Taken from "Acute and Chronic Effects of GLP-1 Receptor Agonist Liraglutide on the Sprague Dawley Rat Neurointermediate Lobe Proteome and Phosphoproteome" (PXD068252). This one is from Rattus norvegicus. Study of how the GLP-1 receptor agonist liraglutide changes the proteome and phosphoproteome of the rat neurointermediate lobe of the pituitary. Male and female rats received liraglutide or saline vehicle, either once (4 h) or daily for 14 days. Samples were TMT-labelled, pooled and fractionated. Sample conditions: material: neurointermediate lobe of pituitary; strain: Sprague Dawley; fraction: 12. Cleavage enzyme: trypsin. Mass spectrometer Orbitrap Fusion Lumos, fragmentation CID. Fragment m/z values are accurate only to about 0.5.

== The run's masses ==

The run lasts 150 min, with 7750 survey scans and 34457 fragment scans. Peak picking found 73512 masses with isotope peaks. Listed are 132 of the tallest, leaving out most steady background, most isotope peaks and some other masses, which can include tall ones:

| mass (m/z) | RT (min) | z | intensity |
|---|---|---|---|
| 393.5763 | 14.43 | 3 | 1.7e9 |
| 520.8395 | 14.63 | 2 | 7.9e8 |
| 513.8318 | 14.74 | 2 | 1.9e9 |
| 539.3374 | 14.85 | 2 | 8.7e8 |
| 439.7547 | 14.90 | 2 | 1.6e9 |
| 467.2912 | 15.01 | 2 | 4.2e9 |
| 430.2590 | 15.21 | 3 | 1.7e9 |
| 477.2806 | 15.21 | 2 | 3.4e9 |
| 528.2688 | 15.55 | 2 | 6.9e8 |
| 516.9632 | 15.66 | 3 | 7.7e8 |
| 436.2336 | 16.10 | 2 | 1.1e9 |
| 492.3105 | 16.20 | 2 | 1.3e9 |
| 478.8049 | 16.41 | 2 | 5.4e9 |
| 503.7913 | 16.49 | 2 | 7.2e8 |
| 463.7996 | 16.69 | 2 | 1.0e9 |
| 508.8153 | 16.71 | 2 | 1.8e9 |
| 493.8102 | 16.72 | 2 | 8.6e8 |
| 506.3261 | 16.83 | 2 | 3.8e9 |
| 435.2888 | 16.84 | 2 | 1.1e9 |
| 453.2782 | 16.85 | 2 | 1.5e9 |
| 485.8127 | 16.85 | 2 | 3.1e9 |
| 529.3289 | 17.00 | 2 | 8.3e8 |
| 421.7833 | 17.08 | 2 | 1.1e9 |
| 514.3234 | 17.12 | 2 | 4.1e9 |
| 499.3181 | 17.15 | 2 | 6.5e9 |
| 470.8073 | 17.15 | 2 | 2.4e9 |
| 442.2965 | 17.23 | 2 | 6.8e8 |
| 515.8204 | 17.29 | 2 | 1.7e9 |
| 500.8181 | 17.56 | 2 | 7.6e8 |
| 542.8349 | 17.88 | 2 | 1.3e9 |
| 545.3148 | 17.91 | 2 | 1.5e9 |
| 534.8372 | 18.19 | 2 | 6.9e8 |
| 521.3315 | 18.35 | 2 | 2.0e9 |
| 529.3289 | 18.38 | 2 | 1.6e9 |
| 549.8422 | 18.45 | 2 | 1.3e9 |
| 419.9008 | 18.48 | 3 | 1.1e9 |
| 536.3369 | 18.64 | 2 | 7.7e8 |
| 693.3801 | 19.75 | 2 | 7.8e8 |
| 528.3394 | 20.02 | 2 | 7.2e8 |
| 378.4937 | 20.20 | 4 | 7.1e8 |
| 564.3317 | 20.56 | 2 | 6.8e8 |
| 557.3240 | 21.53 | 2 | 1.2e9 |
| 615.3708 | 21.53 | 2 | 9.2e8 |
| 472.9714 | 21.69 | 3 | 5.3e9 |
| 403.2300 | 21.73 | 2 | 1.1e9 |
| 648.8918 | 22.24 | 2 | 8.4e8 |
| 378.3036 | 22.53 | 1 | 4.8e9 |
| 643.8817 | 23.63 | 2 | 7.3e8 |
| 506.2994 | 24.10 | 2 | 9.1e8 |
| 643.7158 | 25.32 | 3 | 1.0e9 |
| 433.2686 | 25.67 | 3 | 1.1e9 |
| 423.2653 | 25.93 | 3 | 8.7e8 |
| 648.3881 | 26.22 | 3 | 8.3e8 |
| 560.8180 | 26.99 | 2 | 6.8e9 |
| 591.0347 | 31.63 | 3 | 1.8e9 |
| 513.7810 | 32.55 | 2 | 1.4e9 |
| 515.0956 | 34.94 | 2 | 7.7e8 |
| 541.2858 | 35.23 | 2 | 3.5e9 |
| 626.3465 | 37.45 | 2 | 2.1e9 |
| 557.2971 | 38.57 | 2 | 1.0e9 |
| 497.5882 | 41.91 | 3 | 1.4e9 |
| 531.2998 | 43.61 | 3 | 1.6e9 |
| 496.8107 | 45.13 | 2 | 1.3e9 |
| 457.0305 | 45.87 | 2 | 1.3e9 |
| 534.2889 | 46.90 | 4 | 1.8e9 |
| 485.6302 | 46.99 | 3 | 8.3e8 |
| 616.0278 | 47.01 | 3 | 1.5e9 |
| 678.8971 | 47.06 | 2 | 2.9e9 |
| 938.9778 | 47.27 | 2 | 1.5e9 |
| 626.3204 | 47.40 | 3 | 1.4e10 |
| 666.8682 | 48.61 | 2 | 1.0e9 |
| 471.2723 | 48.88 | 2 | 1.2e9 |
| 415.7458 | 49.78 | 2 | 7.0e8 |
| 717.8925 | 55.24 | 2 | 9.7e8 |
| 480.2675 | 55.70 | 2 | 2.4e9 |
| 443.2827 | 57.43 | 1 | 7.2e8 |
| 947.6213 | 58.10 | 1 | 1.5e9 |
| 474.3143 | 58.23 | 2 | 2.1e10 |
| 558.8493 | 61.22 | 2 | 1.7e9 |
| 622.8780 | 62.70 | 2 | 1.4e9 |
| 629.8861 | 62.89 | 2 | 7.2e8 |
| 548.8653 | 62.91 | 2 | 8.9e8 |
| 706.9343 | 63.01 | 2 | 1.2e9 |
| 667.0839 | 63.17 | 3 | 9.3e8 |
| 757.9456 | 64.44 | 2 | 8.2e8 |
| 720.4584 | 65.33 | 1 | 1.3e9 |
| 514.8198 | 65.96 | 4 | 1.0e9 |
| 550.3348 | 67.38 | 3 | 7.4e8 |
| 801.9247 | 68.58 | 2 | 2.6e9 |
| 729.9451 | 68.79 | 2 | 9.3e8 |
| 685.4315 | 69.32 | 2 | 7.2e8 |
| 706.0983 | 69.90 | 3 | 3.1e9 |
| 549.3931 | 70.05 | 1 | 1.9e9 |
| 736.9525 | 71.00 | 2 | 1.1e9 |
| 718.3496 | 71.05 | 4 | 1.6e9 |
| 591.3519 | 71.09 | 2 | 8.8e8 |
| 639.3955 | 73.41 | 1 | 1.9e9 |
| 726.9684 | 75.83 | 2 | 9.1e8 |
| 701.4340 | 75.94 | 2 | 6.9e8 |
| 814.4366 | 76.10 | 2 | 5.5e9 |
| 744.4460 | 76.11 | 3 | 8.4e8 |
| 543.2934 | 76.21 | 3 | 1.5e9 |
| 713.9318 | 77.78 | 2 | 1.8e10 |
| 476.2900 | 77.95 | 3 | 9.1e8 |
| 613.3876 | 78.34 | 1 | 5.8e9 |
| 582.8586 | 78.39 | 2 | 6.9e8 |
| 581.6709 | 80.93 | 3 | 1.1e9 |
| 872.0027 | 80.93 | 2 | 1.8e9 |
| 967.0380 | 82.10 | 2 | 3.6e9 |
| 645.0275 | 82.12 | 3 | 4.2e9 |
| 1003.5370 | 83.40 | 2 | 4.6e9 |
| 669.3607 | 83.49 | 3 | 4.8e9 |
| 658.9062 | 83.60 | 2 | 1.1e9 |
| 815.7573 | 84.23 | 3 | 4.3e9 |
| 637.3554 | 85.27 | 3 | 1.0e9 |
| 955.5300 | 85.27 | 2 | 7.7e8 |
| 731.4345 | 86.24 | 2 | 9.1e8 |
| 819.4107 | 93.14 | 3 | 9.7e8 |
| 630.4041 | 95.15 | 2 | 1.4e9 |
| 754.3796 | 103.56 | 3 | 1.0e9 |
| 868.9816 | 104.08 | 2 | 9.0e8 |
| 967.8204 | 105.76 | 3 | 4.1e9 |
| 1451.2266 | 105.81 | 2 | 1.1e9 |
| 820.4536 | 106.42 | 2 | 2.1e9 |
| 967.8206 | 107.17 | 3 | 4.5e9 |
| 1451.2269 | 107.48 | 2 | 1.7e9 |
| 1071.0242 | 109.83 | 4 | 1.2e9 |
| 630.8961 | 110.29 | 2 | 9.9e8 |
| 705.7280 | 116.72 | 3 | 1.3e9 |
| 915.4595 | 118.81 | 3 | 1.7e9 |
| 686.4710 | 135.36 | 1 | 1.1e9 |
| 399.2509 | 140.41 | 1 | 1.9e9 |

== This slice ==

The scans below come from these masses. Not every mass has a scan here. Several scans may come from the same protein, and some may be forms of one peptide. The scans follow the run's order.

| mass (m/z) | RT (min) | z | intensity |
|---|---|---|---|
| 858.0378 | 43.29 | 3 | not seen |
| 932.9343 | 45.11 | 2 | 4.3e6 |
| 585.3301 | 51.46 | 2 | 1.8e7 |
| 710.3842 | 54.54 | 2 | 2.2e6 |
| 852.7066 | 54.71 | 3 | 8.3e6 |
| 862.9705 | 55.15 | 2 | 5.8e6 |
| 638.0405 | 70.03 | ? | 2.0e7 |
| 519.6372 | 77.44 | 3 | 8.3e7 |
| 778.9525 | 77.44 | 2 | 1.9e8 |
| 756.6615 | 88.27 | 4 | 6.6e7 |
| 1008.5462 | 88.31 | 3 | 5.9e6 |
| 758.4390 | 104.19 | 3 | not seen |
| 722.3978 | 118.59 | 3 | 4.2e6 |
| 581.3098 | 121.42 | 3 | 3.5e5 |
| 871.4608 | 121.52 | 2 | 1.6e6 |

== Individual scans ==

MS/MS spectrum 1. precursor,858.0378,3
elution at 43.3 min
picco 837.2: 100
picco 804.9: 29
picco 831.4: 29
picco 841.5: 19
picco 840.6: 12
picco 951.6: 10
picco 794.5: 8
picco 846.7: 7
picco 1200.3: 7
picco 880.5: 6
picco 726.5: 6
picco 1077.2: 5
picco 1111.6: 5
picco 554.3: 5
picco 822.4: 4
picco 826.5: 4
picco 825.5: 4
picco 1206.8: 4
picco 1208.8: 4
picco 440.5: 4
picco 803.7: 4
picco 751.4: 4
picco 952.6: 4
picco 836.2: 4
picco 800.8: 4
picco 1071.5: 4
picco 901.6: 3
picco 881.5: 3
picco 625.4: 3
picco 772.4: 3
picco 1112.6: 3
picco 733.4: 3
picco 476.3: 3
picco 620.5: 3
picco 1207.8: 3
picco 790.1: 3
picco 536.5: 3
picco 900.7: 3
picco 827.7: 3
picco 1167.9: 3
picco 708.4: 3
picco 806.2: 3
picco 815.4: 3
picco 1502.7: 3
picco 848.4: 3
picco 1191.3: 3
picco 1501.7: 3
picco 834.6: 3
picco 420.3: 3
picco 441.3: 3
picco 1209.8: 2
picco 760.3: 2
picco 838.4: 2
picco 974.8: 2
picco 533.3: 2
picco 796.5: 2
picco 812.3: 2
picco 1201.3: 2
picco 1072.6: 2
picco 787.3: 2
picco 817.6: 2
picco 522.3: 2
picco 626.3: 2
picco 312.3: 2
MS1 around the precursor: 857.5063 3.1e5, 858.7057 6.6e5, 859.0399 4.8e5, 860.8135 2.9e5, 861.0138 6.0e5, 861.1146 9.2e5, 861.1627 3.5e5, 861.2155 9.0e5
Peak annotations:
312.3 y2
420.3 b1
533.3 b2
554.3 y4
620.5 b3
625.4 y5
733.4 b4-H2O
751.4 b4
772.4 y6
837.2 b12²⁺
880.5 b5
881.5 b5+i
951.6 b6
952.6 b6+i
1071.5 y9
1072.6 y9+i
1111.6 b7
1112.6 b7+i
1501.7 b10
1502.7 b10+i
Interpretation: [+304.2071]-DISMEAC[+57.0215]C[+57.0215]TEGNQM[+15.9949]ANQHR
Conf.: 0.99
Source protein: Fibulin-1 (Fbln1, D3ZQ25)

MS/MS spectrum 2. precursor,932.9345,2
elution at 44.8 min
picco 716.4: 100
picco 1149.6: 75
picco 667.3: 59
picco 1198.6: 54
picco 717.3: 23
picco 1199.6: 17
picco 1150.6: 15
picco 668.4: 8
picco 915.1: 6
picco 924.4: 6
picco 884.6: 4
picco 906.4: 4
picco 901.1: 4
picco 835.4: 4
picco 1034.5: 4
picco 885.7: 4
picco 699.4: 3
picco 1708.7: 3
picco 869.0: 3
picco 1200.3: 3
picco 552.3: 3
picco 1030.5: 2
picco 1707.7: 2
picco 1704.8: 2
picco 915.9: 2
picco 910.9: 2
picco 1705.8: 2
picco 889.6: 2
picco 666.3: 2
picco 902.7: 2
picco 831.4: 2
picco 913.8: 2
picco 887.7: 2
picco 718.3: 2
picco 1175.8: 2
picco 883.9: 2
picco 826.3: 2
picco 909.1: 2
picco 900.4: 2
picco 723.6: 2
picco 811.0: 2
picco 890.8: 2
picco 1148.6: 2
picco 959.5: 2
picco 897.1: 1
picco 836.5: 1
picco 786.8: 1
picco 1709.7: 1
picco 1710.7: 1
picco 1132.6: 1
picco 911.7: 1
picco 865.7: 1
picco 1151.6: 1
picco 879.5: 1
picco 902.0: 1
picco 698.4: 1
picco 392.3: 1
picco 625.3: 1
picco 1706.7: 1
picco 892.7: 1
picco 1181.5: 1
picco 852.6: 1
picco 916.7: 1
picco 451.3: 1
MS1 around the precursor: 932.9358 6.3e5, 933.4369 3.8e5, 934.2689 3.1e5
Peak annotations:
552.3 b2
667.3 b3
668.4 b3+i
699.4 y6-NH3
716.4 y6
717.3 y6+i
835.4 b5
836.5 b5+i
906.4 b6
1030.5 y9
1034.5 b7
1149.6 b8
1150.6 b8+i
1198.6 y11
1199.6 y11+i
Interpretation: [+304.2071]-SC[+57.0215]DPAAQDPC[+57.0215]GLNR
Conf.: 0.99
Source protein: Exportin-5 (Xpo5, A0A8I6AKL8)

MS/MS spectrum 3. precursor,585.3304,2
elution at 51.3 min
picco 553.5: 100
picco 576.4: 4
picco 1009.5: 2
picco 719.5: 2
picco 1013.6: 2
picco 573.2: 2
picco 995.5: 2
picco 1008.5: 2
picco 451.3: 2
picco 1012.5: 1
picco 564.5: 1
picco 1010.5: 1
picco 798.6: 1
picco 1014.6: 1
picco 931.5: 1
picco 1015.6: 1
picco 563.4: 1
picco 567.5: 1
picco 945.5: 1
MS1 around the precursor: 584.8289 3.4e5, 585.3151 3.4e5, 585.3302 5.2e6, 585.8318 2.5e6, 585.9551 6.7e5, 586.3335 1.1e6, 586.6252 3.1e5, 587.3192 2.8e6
Peak annotations:
576.4 parent-H2O²⁺
719.5 b4
Interpretation: [+304.2071]-TSLLM[+15.9949]ER
Conf.: 0.70
Source protein: Tubulin alpha-1A chain (Tuba1a, P68370) (or a close relative), if the peptide is right

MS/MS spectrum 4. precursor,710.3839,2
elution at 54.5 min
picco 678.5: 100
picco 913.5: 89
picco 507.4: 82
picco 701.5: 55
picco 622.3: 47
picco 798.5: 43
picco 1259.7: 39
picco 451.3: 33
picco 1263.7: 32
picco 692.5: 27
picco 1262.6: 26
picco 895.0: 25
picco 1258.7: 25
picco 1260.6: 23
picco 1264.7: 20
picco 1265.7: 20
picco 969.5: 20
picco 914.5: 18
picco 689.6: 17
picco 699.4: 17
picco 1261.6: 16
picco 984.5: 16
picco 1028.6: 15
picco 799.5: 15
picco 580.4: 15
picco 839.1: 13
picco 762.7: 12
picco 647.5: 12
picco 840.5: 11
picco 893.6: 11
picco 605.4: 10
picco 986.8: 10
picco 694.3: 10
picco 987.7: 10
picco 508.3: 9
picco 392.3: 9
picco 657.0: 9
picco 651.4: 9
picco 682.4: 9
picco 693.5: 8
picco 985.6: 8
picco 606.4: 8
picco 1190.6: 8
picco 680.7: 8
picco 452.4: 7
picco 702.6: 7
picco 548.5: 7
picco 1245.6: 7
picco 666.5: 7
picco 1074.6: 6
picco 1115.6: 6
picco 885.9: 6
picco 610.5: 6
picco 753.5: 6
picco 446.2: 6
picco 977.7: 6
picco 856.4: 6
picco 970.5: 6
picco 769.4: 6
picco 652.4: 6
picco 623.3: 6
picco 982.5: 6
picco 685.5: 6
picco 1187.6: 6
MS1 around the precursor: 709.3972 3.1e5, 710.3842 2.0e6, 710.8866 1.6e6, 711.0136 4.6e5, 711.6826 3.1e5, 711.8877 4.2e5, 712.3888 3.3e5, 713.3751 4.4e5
Peak annotations:
392.3 b1
451.3 y1
452.4 y1+i
507.4 b2
508.3 b2+i
580.4 y2
605.4 b3-NH3
622.3 b3
623.3 b3+i
651.4 y3
701.5 parent-H2O²⁺
769.4 b4
798.5 y4
799.5 y4+i
840.5 b5
913.5 y5
914.5 y5+i
969.5 b6
970.5 b6+i
1028.6 y6
Interpretation: [+304.2071]-SN[+0.9840]DFAEK[+304.2071]
Conf.: 0.99
Source protein: Lysocardiolipin acyltransferase 1 (Lclat1, A0ABK0LNG8)

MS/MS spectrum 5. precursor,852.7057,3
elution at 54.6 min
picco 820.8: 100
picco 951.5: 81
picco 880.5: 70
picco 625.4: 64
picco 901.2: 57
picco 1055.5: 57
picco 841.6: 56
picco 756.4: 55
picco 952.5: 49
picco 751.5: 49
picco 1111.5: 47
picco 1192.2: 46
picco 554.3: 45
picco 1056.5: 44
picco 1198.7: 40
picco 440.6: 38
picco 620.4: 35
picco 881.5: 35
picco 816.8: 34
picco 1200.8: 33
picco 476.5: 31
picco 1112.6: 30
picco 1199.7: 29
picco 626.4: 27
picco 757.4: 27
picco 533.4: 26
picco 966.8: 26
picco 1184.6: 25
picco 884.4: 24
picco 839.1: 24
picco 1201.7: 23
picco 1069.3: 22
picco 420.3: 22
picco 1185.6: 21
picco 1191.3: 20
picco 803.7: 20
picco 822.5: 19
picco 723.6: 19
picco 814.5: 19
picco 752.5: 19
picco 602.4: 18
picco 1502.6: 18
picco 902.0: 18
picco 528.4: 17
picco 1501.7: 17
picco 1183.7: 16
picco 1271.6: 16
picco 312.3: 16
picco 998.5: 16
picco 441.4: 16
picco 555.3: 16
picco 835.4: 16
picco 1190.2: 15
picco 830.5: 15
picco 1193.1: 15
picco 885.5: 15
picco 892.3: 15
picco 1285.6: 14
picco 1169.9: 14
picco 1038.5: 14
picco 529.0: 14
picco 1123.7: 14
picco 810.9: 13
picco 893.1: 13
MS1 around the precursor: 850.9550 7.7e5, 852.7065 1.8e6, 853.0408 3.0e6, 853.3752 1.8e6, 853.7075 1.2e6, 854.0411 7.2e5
Compared with scan 1, the neutral mass is about 16.00 Da lighter. The peaks in common include scan 1's b3, b5, b6, b7, b10, y2, y4 and y5. Shifted by that mass: that scan's y6 to 756.4, y9 to 1055.5.
Peak annotations:
312.3 y2
420.3 b1
528.4 y9²⁺
533.4 b2
554.3 y4
555.3 y4+i
602.4 b3-H2O
620.4 b3
625.4 y5
626.4 y5+i
723.6 y12²⁺
751.5 b4 or b10²⁺
756.4 y6
757.4 y6+i
803.7 y13²⁺
839.1 y14²⁺
880.5 b5
881.5 b5+i
884.4 y7
885.5 y7+i
901.2 b13²⁺
951.5 b6
952.5 b6+i
966.8 b14²⁺
998.5 y8
1038.5 y9-NH3
1055.5 y9
1056.5 y9+i
1069.3 y18²⁺
1111.5 b7
1112.6 b7+i
1184.6 y10
1185.6 y10+i
1271.6 b8
1285.6 y11
1501.7 b10
1502.6 b10+i
Interpretation: [+304.2071]-DISMEAC[+57.0215]C[+57.0215]TEGNQMANQHR
Conf.: 0.99
Source protein: Fibulin-1 (Fbln1, D3ZQ25)

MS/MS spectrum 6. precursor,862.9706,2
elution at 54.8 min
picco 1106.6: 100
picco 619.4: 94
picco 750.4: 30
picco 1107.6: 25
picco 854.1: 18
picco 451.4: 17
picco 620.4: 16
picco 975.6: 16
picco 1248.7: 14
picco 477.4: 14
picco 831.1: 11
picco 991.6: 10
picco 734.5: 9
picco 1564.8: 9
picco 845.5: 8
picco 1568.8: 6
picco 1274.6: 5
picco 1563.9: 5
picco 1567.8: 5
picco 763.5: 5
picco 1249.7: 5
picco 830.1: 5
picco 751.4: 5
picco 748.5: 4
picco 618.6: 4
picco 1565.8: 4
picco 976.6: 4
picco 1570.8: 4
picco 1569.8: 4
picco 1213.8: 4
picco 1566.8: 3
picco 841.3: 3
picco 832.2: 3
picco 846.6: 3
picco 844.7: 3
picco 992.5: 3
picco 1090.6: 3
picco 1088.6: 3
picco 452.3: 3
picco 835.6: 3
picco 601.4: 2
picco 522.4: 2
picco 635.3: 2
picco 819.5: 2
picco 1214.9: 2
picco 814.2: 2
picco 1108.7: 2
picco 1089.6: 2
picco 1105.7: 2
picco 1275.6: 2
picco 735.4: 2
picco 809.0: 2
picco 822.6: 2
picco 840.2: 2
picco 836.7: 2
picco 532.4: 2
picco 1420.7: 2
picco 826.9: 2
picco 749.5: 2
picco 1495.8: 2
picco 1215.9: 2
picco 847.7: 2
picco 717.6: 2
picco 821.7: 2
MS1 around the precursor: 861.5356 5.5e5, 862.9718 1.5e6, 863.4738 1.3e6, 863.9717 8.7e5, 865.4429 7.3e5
Peak annotations:
451.4 y1
452.3 y1+i
477.4 b2
522.4 y2
601.4 y3-H2O
619.4 y3
620.4 y3+i
635.3 b4
734.5 y4
735.4 y4+i
750.4 b5
751.4 b5+i
854.1 parent-H2O²⁺
975.6 y6
976.6 y6+i
991.6 b7
992.5 b7+i
1088.6 b8-H2O
1090.6 y7
1106.6 b8
1107.6 b8+i
1248.7 y9
1249.7 y9+i
1274.6 b10
1275.6 b10+i
Interpretation: [+304.2071]-GDGTDLQDPAK[+304.2071]
Conf.: 0.99
Source protein: Fibulin-1 (Fbln1, D3ZQ25)

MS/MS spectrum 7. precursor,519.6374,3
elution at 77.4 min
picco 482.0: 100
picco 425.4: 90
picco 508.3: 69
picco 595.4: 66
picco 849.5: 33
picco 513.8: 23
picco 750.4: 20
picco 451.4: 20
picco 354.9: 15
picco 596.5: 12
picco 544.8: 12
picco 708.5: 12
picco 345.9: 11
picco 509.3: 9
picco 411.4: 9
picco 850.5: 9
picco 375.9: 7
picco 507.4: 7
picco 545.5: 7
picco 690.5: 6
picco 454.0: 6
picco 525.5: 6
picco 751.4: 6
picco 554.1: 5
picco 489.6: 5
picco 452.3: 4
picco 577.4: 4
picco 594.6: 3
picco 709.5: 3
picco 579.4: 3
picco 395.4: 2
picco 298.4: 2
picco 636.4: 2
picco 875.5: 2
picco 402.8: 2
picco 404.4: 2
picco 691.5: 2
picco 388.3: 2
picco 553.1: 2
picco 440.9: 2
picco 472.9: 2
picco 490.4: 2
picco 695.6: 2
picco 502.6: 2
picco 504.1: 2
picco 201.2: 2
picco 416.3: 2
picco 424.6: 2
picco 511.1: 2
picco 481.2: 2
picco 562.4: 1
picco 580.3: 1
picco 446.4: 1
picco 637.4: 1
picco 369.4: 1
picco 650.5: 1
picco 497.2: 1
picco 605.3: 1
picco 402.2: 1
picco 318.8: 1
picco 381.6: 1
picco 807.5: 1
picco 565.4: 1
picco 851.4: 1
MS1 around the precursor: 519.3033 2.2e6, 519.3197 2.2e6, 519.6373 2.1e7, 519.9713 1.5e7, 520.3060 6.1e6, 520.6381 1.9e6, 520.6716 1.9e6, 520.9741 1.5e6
Peak annotations:
298.4 y3²⁺
345.9 y4-H2O²⁺
354.9 y4²⁺
375.9 b4²⁺
404.4 y5²⁺
425.4 b5²⁺
451.4 y1
472.9 b6-H2O²⁺
482.0 b6²⁺
507.4 b2
508.3 y2
509.3 y2+i
513.8 parent-H2O³⁺
525.5 b7²⁺
544.8 b8-H2O²⁺
554.1 b8²⁺
577.4 y3-H2O
595.4 y3
596.5 y3+i
636.4 b3
690.5 y4-H2O
708.5 y4
709.5 y4+i
750.4 b4
751.4 b4+i
807.5 y5
849.5 b5
850.5 b5+i
Interpretation: [+304.2071]-AMENVLSGK[+304.2071]
Conf.: 0.99
Source protein: NADH dehydrogenase [ubiquinone] 1 alpha subcomplex subunit 2 (Ndufa2, D3ZS58)

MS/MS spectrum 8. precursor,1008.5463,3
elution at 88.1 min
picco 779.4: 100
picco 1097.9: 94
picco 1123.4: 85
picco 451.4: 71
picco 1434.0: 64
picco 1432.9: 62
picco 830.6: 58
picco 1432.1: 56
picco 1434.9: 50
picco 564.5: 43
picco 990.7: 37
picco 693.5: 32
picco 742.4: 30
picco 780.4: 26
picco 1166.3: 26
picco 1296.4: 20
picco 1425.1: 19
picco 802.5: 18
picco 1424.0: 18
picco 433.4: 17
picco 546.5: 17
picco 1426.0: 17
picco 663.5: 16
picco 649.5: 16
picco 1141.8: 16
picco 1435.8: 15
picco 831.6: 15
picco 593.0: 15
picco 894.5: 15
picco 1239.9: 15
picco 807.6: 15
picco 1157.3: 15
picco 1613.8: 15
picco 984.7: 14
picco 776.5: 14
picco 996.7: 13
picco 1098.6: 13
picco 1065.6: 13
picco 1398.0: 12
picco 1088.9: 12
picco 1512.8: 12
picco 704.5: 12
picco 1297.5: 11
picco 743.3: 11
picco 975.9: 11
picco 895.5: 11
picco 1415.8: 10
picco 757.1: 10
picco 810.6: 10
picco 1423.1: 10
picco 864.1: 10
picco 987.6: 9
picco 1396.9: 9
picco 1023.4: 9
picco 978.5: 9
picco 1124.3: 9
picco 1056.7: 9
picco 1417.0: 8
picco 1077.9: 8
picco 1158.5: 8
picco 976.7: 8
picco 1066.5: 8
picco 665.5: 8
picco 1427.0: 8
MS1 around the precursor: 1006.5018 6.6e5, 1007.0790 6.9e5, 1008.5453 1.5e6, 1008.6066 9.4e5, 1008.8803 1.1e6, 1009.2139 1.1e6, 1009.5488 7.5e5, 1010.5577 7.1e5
Peak annotations:
433.4 b1
546.5 b2
593.0 b7²⁺
649.5 b8²⁺
665.5 a3
693.5 b3
757.1 y11²⁺
779.4 y7
780.4 y7+i
802.5 a4
807.6 y12²⁺
830.6 b4
831.6 b4+i
864.1 y13²⁺
894.5 y8
895.5 y8+i
984.7 y15²⁺
1023.4 y9
1056.7 b6
1065.6 b13²⁺
1097.9 y17²⁺
1123.4 b14²⁺
1157.3 y18-H2O²⁺
1166.3 y18²⁺
1239.9 y19²⁺
1296.4 y20²⁺
1512.8 y11
1613.8 y12
Interpretation: [+304.2071]-QLFHPEQLITGK[+304.2071]EDAANNYAR
Conf.: 0.99
Source protein: Tubulin alpha-1A chain (Tuba1a, P68370) (or a close relative)

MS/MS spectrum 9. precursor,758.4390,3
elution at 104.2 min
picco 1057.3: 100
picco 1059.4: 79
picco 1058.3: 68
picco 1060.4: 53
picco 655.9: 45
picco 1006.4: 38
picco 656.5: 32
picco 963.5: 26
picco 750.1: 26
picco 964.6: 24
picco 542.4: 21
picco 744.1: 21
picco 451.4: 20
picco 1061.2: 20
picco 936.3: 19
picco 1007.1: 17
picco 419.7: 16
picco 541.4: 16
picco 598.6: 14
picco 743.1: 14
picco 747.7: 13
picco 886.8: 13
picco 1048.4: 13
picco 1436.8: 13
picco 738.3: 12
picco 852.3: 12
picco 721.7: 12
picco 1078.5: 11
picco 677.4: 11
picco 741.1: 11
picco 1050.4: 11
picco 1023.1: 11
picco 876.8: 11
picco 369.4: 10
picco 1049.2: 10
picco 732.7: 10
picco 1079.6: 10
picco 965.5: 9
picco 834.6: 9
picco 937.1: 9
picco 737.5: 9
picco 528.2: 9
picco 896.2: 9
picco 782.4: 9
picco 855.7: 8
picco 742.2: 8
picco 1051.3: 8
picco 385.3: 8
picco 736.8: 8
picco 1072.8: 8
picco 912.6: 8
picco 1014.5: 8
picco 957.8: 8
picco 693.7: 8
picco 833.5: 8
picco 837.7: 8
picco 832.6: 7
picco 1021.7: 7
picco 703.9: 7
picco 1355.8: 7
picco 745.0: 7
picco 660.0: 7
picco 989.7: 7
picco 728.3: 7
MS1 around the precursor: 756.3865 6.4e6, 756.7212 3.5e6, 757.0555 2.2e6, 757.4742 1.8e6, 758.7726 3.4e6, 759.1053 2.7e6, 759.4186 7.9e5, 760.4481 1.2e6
Peak annotations:
369.4 b1²⁺
385.3 y3
419.7 b2²⁺
598.6 b5²⁺
655.9 b6²⁺
721.7 b7²⁺
737.5 b1
832.6 y7
852.3 b9²⁺
936.3 b11-H2O²⁺
963.5 y8
1050.4 b13²⁺
1078.5 y9
1079.6 y9+i
Interpretation: [+304.2071]-K[+304.2071]TPFIDMFNSVPLR
Conf.: 0.99
Source protein: Non-lysosomal glucosylceramidase (Gba2, Q5M868)

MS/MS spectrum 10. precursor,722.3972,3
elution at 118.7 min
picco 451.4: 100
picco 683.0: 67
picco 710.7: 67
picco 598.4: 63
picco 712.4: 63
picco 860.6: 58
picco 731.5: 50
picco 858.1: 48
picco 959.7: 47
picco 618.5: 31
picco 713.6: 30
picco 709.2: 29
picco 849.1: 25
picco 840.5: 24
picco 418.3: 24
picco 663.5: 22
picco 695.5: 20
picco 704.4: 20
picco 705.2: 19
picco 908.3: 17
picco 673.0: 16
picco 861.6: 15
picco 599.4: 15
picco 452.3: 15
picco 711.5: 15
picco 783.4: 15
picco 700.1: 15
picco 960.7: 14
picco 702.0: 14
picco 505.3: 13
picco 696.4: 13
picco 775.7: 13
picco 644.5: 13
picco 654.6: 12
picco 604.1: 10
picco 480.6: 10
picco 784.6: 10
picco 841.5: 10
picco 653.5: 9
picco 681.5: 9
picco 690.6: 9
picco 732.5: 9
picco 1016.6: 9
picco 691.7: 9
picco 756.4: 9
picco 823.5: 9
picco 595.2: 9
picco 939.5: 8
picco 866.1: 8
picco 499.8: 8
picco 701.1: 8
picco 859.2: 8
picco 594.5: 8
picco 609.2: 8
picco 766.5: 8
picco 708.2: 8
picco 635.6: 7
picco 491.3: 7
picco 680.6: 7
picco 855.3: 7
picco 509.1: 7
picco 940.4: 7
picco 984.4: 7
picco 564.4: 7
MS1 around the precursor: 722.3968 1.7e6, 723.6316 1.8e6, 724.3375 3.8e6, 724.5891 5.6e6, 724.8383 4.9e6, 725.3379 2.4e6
Peak annotations:
418.3 b1
451.4 y1
452.3 y1+i
499.8 y7²⁺ or b7-H2O²⁺
505.3 b2
509.1 b7²⁺
598.4 y2
599.4 y2+i
604.1 y9²⁺ or b9-H2O²⁺
618.5 b3
653.5 y10²⁺
654.6 b10-H2O²⁺
663.5 b10²⁺
683.0 b11-H2O²⁺
712.4 y3
713.6 y3+i
731.5 b4
732.5 b4+i
766.5 y4-NH3
783.4 y4
840.5 y5
841.5 y5+i
849.1 b14-H2O²⁺
858.1 b14²⁺
860.6 b5
861.6 b5+i
959.7 b6
960.7 b6+i
1016.6 b7
Interpretation: [+304.2071]-LSLLEVGC[+47.9847]GTGANFK[+304.2071]
Conf.: 0.90
Source protein: Thiol methyltransferase 1A (Tmt1a, Q3KRE2)

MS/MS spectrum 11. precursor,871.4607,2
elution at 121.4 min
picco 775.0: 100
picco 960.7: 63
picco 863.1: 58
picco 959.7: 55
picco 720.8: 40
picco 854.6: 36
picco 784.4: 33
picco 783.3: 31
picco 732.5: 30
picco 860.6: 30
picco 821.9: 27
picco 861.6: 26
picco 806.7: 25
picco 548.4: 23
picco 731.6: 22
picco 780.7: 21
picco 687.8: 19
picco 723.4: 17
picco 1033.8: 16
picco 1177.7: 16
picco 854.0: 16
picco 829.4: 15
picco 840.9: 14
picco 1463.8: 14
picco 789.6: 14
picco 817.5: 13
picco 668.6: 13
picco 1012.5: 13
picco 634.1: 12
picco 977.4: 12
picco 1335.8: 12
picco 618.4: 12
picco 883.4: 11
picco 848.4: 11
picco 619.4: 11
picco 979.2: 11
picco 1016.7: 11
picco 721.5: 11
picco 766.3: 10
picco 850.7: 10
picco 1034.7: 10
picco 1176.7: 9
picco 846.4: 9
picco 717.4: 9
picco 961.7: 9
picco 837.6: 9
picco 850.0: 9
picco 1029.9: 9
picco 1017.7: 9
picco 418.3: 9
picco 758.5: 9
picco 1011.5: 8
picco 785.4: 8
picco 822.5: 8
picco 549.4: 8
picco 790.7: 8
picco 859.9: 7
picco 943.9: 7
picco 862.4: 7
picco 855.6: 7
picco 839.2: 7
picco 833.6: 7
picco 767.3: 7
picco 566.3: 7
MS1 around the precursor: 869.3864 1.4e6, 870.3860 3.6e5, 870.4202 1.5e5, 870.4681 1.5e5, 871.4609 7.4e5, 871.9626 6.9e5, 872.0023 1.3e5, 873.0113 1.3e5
Compared with scan 10, this peptide measures about 423.26 Da lighter. Recurring here: that scan's b1, b3, b4, b5, b6 and b7.
Peak annotations:
418.3 b1
548.4 y6-H2O
566.3 y6
618.4 b3
731.6 b4
766.3 y8-NH3
767.3 y8-NH3+i
783.3 y8
860.6 b5
959.7 b6
1011.5 y10
1016.7 b7
1017.7 b7+i
1176.7 b8
Interpretation: [+304.2071]-LSLLEVGC[+57.0215]GTGANF
Conf.: 0.99
Source protein: Thiol methyltransferase 1A (Tmt1a, Q3KRE2)

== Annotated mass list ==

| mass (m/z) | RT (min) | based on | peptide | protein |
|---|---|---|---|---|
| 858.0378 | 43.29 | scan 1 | [+304.2071]-DISMEAC[+57.0215]C[+57.0215]TEGNQM[+15.9949]ANQHR | Fbln1 |
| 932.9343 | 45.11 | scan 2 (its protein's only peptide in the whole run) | [+304.2071]-SC[+57.0215]DPAAQDPC[+57.0215]GLNR | Xpo5 (rests on one peptide) |
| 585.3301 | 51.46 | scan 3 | [+304.2071]-TSLLM[+15.9949]ER (uncertain) | Tuba1a (or a close relative), if the peptide is right |
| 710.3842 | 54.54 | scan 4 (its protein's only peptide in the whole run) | [+304.2071]-SN[+0.9840]DFAEK[+304.2071] | Lclat1 (rests on one peptide) |
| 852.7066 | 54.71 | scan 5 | [+304.2071]-DISMEAC[+57.0215]C[+57.0215]TEGNQMANQHR | Fbln1 |
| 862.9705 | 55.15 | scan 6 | [+304.2071]-GDGTDLQDPAK[+304.2071] | Fbln1 |
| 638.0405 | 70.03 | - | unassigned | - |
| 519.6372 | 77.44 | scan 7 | [+304.2071]-AMENVLSGK[+304.2071] | Ndufa2 |
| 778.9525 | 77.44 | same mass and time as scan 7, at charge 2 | [+304.2071]-AMENVLSGK[+304.2071] | Ndufa2 |
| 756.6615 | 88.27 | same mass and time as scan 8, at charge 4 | [+304.2071]-QLFHPEQLITGK[+304.2071]EDAANNYAR | Tuba1a (or a close relative) |
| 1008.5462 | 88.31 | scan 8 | [+304.2071]-QLFHPEQLITGK[+304.2071]EDAANNYAR | Tuba1a (or a close relative) |
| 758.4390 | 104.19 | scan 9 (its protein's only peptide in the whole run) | [+304.2071]-K[+304.2071]TPFIDMFNSVPLR | Gba2 (rests on one peptide) |
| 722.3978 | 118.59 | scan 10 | [+304.2071]-LSLLEVGC[+47.9847]GTGANFK[+304.2071] | Tmt1a |
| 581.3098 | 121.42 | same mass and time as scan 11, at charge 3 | [+304.2071]-LSLLEVGC[+57.0215]GTGANF | Tmt1a |
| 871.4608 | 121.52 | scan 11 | [+304.2071]-LSLLEVGC[+57.0215]GTGANF | Tmt1a |

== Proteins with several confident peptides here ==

- Scans 1, 5 and 6: 2 peptides of Fibulin-1 (Fbln1, D3ZQ25). These scans cover residues 30-48 and 156-166 of its 705 residues.
- Scans 10 and 11: 2 peptides of Thiol methyltransferase 1A (Tmt1a, Q3KRE2). These scans cover residues 72-86 of its 252 residues.